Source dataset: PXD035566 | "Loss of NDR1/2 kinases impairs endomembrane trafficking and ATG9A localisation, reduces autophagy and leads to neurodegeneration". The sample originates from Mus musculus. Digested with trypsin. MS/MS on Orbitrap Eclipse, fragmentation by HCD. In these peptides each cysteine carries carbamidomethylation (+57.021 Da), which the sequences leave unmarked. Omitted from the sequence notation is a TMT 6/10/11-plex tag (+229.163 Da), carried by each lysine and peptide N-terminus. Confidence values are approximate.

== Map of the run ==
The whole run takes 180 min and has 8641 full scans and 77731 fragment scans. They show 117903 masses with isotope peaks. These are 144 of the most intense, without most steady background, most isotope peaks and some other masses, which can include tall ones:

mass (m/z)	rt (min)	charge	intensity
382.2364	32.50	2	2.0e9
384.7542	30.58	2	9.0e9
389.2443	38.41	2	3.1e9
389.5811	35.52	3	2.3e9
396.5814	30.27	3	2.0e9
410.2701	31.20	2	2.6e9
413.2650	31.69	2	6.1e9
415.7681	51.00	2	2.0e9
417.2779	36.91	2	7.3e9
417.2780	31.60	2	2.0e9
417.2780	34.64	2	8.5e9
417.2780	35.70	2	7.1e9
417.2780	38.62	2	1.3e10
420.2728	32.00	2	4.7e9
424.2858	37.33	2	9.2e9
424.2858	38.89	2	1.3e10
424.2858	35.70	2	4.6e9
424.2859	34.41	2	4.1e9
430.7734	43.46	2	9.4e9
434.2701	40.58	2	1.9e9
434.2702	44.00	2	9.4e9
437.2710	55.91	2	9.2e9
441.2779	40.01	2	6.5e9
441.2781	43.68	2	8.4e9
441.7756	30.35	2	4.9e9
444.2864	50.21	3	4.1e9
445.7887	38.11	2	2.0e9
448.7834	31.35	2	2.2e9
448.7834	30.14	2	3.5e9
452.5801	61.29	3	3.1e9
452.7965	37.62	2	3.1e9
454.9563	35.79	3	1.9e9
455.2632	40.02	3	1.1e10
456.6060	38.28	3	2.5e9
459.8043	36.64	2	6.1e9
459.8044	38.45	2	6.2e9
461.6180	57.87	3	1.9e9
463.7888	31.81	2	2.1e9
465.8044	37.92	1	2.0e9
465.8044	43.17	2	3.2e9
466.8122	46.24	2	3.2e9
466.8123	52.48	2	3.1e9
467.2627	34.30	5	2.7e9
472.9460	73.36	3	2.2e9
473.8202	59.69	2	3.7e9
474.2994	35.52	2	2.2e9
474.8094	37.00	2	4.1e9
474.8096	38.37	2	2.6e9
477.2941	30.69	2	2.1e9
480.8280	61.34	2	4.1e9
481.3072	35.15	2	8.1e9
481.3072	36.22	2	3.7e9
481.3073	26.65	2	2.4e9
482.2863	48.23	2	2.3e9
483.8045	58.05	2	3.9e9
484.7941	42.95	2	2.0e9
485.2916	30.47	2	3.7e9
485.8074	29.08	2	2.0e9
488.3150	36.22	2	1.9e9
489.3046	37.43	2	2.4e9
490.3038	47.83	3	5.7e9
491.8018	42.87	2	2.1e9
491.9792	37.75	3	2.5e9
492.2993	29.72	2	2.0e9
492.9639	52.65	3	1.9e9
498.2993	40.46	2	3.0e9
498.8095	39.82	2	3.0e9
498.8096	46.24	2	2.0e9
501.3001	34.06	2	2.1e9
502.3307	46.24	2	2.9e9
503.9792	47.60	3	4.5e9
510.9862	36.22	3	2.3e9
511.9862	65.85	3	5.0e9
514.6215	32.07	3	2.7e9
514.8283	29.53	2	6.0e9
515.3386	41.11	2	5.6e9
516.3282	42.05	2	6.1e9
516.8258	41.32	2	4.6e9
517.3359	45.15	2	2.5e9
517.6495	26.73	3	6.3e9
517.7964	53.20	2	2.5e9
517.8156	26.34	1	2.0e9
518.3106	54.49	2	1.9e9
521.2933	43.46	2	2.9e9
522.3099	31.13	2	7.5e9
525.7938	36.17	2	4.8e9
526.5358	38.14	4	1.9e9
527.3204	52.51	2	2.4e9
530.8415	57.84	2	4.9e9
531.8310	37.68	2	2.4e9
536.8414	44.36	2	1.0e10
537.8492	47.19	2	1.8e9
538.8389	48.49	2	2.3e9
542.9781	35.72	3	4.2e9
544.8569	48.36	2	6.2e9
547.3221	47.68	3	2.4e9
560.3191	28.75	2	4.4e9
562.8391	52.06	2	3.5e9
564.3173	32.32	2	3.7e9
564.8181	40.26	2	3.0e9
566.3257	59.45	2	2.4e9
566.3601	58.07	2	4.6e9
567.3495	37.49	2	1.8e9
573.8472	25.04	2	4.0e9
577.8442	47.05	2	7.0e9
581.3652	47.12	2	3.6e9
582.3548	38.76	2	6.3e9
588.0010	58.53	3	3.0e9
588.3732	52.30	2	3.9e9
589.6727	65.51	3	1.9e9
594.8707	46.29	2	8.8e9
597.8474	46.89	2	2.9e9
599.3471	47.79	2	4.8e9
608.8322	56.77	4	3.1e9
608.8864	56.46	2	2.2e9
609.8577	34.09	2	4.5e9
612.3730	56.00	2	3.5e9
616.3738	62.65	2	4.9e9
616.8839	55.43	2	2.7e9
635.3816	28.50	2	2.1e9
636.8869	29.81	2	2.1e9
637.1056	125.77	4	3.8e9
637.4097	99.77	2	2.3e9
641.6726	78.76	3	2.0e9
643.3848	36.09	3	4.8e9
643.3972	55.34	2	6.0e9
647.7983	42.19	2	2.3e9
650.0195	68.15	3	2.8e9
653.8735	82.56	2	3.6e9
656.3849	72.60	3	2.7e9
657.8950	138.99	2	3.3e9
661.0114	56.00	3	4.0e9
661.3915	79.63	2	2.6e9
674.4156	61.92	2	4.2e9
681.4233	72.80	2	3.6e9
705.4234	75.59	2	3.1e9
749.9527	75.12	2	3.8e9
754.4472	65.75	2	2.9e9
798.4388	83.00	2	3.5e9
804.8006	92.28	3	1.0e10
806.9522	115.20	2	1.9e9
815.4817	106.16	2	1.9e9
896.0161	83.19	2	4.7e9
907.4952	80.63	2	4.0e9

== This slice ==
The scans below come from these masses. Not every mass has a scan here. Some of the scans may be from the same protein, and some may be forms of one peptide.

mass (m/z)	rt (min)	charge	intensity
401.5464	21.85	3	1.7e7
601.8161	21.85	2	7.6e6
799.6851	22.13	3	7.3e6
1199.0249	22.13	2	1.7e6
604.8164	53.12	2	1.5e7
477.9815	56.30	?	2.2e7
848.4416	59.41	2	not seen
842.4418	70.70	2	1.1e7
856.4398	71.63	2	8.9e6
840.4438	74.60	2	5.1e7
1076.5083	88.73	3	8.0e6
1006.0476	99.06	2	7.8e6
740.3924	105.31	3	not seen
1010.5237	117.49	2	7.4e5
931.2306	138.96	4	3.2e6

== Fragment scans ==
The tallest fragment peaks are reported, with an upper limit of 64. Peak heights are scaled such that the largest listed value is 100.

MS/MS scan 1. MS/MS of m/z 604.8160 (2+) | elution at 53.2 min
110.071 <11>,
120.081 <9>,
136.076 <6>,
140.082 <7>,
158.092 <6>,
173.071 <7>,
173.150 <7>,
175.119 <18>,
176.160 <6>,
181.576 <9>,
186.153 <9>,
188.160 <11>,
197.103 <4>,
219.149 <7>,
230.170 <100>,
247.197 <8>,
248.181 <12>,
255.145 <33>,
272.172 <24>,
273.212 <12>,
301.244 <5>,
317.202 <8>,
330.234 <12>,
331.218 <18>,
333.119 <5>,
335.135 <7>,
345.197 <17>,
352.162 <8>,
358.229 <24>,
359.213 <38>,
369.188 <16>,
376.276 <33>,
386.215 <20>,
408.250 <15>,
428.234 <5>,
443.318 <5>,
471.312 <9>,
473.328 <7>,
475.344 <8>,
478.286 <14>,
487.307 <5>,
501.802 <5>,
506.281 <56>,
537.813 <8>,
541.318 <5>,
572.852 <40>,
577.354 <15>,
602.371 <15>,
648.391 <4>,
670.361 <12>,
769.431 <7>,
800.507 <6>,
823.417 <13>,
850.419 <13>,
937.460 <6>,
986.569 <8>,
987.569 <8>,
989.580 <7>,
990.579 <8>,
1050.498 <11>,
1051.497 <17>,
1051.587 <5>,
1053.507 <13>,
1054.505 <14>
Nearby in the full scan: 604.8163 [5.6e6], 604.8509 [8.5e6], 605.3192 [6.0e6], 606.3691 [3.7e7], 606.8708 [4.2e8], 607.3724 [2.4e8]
Interpretation: EFVW[+31.9898]NPR, probability 0.90
Marked peaks: {"y1": 175.119, "y2": 272.172, "y3": 386.215, "y6": 850.419, "b1": 359.213, "b2": 506.281, "b4": 823.417, "b5": 937.460, "y1-NH3": 158.092, "y2-NH3": 255.145, "y3-NH3": 369.188, "a1": 331.218, "a2": 478.286, "a3": 577.354, "imm F": 120.081, "whole tag": 230.170}

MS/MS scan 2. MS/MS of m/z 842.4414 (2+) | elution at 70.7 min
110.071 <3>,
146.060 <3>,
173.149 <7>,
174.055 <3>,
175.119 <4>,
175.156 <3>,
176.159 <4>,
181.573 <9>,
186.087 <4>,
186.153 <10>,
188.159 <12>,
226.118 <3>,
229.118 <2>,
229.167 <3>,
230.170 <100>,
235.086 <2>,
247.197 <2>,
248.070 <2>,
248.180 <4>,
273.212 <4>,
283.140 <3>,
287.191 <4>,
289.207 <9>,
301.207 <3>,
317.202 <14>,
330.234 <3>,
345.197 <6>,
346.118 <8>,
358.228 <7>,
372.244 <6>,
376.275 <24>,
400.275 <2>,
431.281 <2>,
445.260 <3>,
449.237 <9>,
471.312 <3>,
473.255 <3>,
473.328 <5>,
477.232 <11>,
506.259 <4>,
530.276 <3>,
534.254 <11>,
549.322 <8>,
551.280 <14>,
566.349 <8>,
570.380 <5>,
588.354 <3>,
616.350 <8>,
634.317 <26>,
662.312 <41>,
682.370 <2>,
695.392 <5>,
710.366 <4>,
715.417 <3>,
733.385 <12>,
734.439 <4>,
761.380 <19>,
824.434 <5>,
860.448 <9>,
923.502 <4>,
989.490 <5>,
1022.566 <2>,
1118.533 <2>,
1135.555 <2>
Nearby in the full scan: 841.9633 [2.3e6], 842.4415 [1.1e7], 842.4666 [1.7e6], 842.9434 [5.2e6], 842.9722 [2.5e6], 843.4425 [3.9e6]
Interpretation: SCGQVVEEW[+3.9949]K, probability 0.90
Marked peaks: {"y1": 376.275, "y2": 566.349, "y3": 695.392, "y4": 824.434, "y5": 923.502, "y6": 1022.566, "b1": 317.202, "b2": 477.232, "b3": 534.254, "b4": 662.312, "b5": 761.380, "b6": 860.448, "b7": 989.490, "b8": 1118.533, "y2-NH3": 549.322, "a1": 289.207, "a2": 449.237, "a3": 506.259, "a4": 634.317, "a5": 733.385, "int(CGQ)": 346.118, "whole tag": 230.170}

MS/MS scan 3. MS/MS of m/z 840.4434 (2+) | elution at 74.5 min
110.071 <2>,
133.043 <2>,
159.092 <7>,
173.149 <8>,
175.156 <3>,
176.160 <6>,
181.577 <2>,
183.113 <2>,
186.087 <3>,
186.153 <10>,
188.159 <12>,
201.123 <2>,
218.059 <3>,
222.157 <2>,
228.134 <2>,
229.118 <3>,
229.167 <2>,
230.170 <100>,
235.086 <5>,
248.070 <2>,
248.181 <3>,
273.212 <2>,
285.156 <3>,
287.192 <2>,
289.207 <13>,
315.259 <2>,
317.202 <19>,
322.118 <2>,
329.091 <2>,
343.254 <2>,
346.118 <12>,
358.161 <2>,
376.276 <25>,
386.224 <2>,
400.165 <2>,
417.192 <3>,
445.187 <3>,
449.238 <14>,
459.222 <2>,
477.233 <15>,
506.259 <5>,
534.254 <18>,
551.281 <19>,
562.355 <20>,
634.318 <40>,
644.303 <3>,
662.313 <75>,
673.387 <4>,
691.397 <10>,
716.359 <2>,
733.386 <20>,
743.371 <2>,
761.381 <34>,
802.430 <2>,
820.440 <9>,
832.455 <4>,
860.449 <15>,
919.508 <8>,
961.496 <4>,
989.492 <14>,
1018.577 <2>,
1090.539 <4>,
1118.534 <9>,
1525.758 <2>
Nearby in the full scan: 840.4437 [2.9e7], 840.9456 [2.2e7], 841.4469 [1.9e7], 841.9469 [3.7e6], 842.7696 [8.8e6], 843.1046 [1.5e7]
Relative to scan 2, this peptide measures about 4.00 Da lighter. The peaks in common include that scan's b2, b3, b4, b5, b6, b7, b8 and y1. Moved by the same mass: scan 2's y2 to 562.355, y3 to 691.397, y4 to 820.440, y5 to 919.508, y6 to 1018.577.
Interpretation: SCGQVVEEWK, probability 0.99
Marked peaks: {"y1": 376.276, "y2": 562.355, "y3": 691.397, "y4": 820.440, "y5": 919.508, "y6": 1018.577, "b1": 317.202, "b2": 477.233, "b3": 534.254, "b4": 662.313, "b5": 761.381, "b6": 860.449, "b7": 989.492, "b8": 1118.534, "y3-H2O": 673.387, "y4-H2O": 802.430, "b2-H2O": 459.222, "b4-H2O": 644.303, "b5-H2O": 743.371, "a1": 289.207, "a2": 449.238, "a3": 506.259, "a4": 634.318, "a5": 733.386, "a6": 832.455, "a7": 961.496, "a8": 1090.539, "int(GQ)": 186.087, "int(VE-CO)": 201.123, "int(CG)": 218.059, "int(QV)": 228.134, "int(VE)": 229.118, "int(GQV)": 285.156, "int(CGQ)": 346.118, "int(VEE)": 358.161, "int(CGQV)": 445.187, "imm C(cam)": 133.043, "imm W": 159.092, "whole tag": 230.170}

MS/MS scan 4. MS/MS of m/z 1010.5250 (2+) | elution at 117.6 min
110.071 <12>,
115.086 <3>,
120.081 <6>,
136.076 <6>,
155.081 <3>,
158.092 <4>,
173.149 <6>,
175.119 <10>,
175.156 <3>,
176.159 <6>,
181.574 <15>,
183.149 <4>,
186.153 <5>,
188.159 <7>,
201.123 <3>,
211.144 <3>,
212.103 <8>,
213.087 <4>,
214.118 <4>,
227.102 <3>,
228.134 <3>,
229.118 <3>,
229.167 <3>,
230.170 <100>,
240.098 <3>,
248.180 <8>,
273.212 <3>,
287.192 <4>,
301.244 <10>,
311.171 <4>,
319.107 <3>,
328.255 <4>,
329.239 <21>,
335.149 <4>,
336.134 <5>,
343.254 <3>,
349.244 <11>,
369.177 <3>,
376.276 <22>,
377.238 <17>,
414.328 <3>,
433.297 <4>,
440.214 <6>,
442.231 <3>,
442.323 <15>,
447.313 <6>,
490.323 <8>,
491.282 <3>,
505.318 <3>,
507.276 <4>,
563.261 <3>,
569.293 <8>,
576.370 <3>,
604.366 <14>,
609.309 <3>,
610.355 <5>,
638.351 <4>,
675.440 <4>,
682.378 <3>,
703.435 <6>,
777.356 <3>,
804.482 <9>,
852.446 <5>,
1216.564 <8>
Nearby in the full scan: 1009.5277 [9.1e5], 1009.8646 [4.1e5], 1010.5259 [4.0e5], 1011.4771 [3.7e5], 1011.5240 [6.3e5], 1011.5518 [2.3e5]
Interpretation: FLNVTPNVEVN[+0.9840]VECR, probability 0.90
Marked peaks: {"y1": 175.119, "y2": 335.149, "y4": 563.261, "y6": 777.356, "y10": 1216.564, "b1": 377.238, "b2": 490.323, "b3": 604.366, "b4": 703.435, "b5": 804.482, "y1-NH3": 158.092, "a1": 349.244, "a3": 576.370, "a4": 675.440, "int(PNV)": 311.171, "int(PNVE)": 440.214, "int(NVEV)": 442.231, "imm F": 120.081, "whole tag": 230.170}

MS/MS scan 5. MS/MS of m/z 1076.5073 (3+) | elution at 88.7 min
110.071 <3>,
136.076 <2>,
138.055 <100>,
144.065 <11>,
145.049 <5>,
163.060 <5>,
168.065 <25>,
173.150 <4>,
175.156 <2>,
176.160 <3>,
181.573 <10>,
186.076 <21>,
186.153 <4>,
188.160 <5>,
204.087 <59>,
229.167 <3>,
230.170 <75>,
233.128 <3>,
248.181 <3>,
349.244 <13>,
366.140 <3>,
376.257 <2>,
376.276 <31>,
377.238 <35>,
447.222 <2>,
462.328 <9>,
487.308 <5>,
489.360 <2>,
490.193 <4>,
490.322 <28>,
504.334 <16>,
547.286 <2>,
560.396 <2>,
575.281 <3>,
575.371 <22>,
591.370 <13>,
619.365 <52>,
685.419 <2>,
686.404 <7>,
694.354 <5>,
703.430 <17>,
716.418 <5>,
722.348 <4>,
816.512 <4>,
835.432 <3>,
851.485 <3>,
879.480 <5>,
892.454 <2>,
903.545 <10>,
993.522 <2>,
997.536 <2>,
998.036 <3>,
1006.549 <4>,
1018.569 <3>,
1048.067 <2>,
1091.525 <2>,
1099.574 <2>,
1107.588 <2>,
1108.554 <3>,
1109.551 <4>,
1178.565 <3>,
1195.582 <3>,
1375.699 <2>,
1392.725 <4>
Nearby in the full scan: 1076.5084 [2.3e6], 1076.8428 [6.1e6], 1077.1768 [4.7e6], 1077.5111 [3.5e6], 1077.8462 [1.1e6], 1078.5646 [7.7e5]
Interpretation: unidentified

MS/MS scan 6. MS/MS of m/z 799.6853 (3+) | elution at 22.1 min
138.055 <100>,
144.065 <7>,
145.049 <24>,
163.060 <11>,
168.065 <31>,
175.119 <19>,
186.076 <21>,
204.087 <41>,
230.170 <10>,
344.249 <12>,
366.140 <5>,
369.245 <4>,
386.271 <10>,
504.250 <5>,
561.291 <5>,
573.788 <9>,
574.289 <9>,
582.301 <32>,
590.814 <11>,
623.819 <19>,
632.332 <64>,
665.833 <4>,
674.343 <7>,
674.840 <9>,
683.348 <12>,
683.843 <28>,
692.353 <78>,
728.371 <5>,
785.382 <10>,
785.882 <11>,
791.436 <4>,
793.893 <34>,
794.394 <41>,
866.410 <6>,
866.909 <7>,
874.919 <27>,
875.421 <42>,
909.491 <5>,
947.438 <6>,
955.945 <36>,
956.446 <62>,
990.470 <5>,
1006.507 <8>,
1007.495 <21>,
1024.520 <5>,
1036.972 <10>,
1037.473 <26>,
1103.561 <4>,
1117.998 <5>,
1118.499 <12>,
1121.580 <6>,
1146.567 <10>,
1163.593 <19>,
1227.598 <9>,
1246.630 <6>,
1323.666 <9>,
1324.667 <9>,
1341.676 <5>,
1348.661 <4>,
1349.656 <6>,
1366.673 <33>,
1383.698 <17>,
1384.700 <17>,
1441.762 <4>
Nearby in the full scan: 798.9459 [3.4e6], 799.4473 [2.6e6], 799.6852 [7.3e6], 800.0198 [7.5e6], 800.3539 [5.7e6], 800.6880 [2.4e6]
Interpretation: RACQFN[+1216.4229]R, probability 0.90
Marked peaks: {"y1": 175.119, "b1": 386.271, "b6": 1006.507, "b4-NH3": 728.371, "HexNAc fragment oxonium": 138.055, "HexNAc fragment oxonium": 144.065, "HexNAc-2H2O oxonium": 168.065, "HexNAc-H2O oxonium": 186.076, "HexNAc oxonium": 204.087, "HexHexNAc oxonium": 366.140, "Y0(2+)": 590.814, "Y1(2+)": 692.353, "Y2(2+)": 793.893, "Y3(2+)": 874.919, "Y4(2+)": 955.945, "Y5(2+)": 1036.972, "Y1": 1383.698, "whole tag": 230.170, "Y2(2+) isotope": 794.394, "Y3(2+) isotope": 875.421, "Y4(2+) isotope": 956.446, "Y1 isotope": 1384.700}

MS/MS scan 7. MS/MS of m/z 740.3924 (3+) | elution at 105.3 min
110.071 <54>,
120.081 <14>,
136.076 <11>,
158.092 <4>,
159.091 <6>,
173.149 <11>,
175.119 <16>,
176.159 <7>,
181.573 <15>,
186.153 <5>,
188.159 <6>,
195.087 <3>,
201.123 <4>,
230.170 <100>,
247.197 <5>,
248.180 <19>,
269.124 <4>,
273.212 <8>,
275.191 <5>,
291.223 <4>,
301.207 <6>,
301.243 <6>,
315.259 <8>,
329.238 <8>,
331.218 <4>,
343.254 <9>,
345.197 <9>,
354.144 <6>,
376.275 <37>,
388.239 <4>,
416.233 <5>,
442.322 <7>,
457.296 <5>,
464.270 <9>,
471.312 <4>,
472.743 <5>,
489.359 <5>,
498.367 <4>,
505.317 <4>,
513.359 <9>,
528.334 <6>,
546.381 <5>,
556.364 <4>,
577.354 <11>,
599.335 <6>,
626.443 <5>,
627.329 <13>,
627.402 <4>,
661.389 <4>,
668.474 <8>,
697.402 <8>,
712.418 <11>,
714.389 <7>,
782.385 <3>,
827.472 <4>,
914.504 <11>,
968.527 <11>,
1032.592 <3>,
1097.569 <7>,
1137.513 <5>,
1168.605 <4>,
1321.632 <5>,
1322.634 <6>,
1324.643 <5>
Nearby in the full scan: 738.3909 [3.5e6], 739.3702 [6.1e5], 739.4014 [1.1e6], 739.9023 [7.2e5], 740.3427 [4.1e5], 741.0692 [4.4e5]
Interpretation: AYLYLDEAHSIGALGPSGR, probability 0.99
Marked peaks: {"y1": 175.119, "y8": 714.389, "y9": 827.472, "y10": 914.504, "b1": 301.207, "b2": 464.270, "b3": 577.354, "b6": 968.527, "b7": 1097.569, "b8": 1168.605, "y1-NH3": 158.092, "a1": 273.212, "imm H": 110.071, "imm Y": 136.076, "whole tag": 230.170}

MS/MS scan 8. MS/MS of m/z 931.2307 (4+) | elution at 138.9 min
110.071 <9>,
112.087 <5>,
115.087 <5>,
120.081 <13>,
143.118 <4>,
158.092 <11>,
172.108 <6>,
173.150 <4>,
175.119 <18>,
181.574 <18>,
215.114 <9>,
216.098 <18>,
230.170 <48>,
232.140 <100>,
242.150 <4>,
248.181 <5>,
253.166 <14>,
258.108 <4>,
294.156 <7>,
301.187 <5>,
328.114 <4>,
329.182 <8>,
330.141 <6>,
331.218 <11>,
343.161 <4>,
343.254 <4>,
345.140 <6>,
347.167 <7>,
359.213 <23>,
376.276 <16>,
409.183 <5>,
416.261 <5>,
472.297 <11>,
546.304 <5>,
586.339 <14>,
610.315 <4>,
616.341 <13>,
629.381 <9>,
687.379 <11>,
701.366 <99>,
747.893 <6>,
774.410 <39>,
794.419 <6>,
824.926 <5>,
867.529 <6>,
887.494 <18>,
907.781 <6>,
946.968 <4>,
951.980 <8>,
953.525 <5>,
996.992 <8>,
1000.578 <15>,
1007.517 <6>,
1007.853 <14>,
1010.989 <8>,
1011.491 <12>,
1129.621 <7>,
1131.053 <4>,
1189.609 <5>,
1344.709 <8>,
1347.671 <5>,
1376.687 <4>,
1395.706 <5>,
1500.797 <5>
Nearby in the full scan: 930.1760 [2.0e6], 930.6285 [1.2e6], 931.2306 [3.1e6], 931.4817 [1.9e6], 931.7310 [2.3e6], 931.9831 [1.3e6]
Interpretation: ELNDIRFEFTPGRDTAEGVSQELISAGLVDGR picked at isotope +1, probability 0.99
Marked peaks: {"y1": 175.119, "y2": 232.140, "y3": 347.167, "y6": 616.341, "y7": 687.379, "y8": 774.410, "y9": 887.494, "y10": 1000.578, "y11": 1129.621, "y13": 1344.709, "y15": 1500.797, "y28(3+)": 1007.517, "b1": 359.213, "b2": 472.297, "b3": 586.339, "b4": 701.366, "b10(2+)": 747.893, "b12(2+)": 824.926, "b22(3+)": 907.781, "y1-NH3": 158.092, "y2-NH3": 215.114, "y3-NH3": 330.141, "b6-NH3": 953.525, "b14-NH3(2+)": 951.980, "b18-NH3(2+)": 1131.053, "a1": 331.218, "int(SQ)": 216.098, "int(AGL)": 242.150, "int(QE)": 258.108, "int(ISAG)": 329.182, "int(LND)": 343.161, "int(SQE)": 345.140, "int(IRFE)": 546.304, "imm R-NH3": 112.087, "imm F": 120.081, "whole tag": 230.170, "y28(3+) isotope": 1007.853}

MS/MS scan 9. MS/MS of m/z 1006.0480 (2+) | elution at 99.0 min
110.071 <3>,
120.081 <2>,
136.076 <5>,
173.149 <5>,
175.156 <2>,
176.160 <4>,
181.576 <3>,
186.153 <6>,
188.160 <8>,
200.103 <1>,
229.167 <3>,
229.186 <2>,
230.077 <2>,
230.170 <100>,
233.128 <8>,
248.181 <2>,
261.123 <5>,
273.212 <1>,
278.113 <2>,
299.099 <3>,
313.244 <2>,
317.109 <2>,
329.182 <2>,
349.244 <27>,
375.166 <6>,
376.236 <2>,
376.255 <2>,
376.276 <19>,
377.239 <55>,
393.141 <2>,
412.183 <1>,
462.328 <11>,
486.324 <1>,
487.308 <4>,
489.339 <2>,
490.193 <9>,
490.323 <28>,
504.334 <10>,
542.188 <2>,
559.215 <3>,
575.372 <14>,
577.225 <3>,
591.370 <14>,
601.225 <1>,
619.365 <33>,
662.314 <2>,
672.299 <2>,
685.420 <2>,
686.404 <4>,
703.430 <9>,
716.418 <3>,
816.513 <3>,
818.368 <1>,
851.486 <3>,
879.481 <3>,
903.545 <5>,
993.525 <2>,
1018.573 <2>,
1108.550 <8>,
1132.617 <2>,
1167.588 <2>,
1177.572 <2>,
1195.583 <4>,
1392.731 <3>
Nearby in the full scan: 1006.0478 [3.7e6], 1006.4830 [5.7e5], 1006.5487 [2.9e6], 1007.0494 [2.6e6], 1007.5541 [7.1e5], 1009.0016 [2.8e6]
Interpretation: FLEPYNDSIQAQK, probability 0.99
Marked peaks: {"y1": 376.276, "y2": 504.334, "y3": 575.372, "y4": 703.430, "y5": 816.513, "y6": 903.545, "y7": 1018.573, "y8": 1132.617, "y10": 1392.731, "b1": 377.239, "b2": 490.323, "b3": 619.365, "b4": 716.418, "b5": 879.481, "b6": 993.525, "b7": 1108.550, "b8": 1195.583, "y2-H2O": 486.324, "y2-NH3": 487.308, "y4-H2O": 685.420, "y4-NH3": 686.404, "b8-H2O": 1177.572, "a1": 349.244, "a2": 462.328, "a3": 591.370, "a5": 851.486, "a8": 1167.588, "int(QA)": 200.103, "int(ND)": 230.077, "int(PY-CO)": 233.128, "int(PY)": 261.123, "int(YN)": 278.113, "int(NDS-H2O)": 299.099, "int(NDS)": 317.109, "int(SIQ)": 329.182, "int(PYN)": 375.166, "int(YND)": 393.141, "int(PYND)": 490.193, "int(PYNDS)": 577.225, "imm F": 120.081, "imm Y": 136.076, "whole tag": 230.170}

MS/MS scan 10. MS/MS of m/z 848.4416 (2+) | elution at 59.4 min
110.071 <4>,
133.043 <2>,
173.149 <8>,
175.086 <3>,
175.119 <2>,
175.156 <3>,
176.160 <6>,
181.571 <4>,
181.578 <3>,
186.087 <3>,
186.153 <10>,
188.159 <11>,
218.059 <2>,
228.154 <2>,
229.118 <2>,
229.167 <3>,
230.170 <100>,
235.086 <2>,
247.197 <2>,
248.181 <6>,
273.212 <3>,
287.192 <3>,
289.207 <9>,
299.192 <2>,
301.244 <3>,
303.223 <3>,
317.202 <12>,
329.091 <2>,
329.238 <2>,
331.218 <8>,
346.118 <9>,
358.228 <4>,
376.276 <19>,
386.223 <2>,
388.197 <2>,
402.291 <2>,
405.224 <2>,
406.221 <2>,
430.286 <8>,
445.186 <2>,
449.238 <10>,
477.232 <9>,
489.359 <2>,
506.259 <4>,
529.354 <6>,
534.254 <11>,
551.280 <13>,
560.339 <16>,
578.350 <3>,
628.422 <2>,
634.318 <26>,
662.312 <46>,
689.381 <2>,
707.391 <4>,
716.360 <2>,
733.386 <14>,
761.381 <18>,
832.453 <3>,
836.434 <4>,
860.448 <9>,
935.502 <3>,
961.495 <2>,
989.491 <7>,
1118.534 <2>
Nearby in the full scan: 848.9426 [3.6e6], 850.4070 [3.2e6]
Against scan 3, the neutral mass is about 16.00 Da heavier. Shared peaks include that scan's b2, b3, b4, b5, b6, b7, b8 and y1. Shifted by that mass: that scan's y2 to 578.350, y3 to 707.391, y4 to 836.434, y5 to 935.502.
Interpretation: SCGQVVEEW[+15.9949]K, probability 0.90
Marked peaks: {"y1": 376.276, "y2": 578.350, "y3": 707.391, "y4": 836.434, "y5": 935.502, "b1": 317.202, "b2": 477.232, "b3": 534.254, "b4": 662.312, "b5": 761.381, "b6": 860.448, "b7": 989.491, "b8": 1118.534, "y2-H2O": 560.339, "y3-H2O": 689.381, "a1": 289.207, "a2": 449.238, "a3": 506.259, "a4": 634.318, "a5": 733.386, "a6": 832.453, "a7": 961.495, "int(CGQ)": 346.118, "int(CGQV)": 445.186, "imm C(cam)": 133.043, "whole tag": 230.170}

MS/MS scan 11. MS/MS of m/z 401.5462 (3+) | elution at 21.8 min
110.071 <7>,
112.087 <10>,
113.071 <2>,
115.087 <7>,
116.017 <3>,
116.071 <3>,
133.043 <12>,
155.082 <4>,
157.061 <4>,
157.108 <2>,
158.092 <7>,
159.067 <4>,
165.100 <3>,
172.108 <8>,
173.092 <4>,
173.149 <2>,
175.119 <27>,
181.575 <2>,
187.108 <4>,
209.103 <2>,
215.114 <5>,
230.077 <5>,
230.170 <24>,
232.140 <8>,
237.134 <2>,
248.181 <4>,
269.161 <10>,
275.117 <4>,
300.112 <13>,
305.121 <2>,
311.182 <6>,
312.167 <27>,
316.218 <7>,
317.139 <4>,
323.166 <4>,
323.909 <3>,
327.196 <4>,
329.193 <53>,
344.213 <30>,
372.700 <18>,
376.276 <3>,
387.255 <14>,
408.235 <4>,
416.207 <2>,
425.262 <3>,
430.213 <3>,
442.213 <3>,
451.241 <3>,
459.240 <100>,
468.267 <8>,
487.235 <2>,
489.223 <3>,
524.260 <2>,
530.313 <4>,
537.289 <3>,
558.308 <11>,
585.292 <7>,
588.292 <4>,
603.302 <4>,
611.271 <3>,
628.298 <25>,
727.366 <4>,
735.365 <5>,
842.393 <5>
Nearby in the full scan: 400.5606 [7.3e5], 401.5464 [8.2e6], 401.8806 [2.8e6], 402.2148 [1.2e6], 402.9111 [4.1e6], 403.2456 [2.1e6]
Interpretation: NDVCRPGR, probability 0.99
Marked peaks: {"y1": 175.119, "y2": 232.140, "y3": 329.193, "y3(2+)": 165.100, "y5(2+)": 323.166, "y6(2+)": 372.700, "y7(2+)": 430.213, "b1": 344.213, "b2": 459.240, "b3": 558.308, "y1-H2O": 157.108, "y1-NH3": 158.092, "y2-NH3": 215.114, "y3-H2O": 311.182, "y3-NH3": 312.167, "y4-NH3": 468.267, "y5-NH3": 628.298, "y6-NH3": 727.366, "y7-NH3": 842.393, "b2-NH3": 442.213, "a1": 316.218, "a3": 530.313, "int(PG)": 155.082, "int(CR)": 317.139, "int(VCR)": 416.207, "imm R-NH3": 112.087, "imm C(cam)": 133.043, "whole tag": 230.170}

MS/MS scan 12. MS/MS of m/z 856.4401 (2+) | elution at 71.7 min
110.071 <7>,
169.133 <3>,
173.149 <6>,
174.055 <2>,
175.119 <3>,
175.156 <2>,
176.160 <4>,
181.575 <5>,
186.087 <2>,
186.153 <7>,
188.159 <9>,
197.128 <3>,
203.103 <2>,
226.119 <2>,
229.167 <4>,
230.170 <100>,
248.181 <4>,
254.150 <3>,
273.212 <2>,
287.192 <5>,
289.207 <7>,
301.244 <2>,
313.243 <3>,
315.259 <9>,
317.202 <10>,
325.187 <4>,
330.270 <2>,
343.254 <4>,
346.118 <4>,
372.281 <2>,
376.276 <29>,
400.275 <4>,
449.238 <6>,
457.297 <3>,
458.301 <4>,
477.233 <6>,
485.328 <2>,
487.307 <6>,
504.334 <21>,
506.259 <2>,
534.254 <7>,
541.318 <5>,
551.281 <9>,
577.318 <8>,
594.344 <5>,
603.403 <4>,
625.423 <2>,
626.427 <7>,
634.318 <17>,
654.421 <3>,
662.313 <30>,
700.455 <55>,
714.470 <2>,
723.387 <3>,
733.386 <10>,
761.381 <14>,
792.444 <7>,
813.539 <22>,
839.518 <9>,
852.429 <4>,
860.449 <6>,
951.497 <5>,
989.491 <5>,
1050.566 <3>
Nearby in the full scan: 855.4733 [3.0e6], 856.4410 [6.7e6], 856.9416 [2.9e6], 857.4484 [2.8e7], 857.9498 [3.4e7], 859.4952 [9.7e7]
Against scan 3, this peptide measures about 31.99 Da heavier. Shared peaks include that scan's b1, b2, b3, b4, b5, b6, b7 and y1. Moved by the same mass: scan 3's y2 to 594.344, y3 to 723.387, y4 to 852.429, y5 to 951.497, y6 to 1050.566.
Interpretation: SCGQVVEEW[+31.9898]K, probability 0.90
Marked peaks: {"y1": 376.276, "y2": 594.344, "y3": 723.387, "y4": 852.429, "y5": 951.497, "y6": 1050.566, "b1": 317.202, "b2": 477.233, "b3": 534.254, "b4": 662.313, "b5": 761.381, "b6": 860.449, "b7": 989.491, "y2-NH3": 577.318, "a1": 289.207, "a2": 449.238, "a3": 506.259, "a4": 634.318, "a5": 733.386, "int(CGQ)": 346.118, "whole tag": 230.170}

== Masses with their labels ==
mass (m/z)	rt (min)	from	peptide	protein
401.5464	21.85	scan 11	NDVCRPGR	Atp1b2
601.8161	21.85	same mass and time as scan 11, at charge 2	NDVCRPGR	Atp1b2
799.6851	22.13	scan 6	RACQFN[+1216.4229]R	Atp1b2
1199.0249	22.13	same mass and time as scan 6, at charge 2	RACQFN[+1216.4229]R	Atp1b2
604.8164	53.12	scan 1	EFVW[+31.9898]NPR	Atp1b2
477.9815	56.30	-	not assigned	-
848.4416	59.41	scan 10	SCGQVVEEW[+15.9949]K	Atp1b2
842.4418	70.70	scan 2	SCGQVVEEW[+3.9949]K	Atp1b2
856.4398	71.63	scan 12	SCGQVVEEW[+31.9898]K	Atp1b2
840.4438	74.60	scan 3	SCGQVVEEWK	Atp1b2
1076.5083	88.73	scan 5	not assigned	-
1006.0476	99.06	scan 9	FLEPYNDSIQAQK	Atp1b2
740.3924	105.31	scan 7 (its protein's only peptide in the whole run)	AYLYLDEAHSIGALGPSGR	Sptlc2 (rests on one peptide)
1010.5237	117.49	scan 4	FLNVTPNVEVN[+0.9840]VECR	Atp1b2
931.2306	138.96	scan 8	ELNDIRFEFTPGRDTAEGVSQELISAGLVDGR picked at isotope +1	Oxsr1

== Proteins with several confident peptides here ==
- Scans 1, 2, 3, 4, 6, 9, 10, 11 and 12: 6 peptides of Sodium/potassium-transporting ATPase subunit beta-2 (Atp1b2, P14231). These scans cover residues 9-25, 113-133, 148-154 and 248-262 of its 290 residues.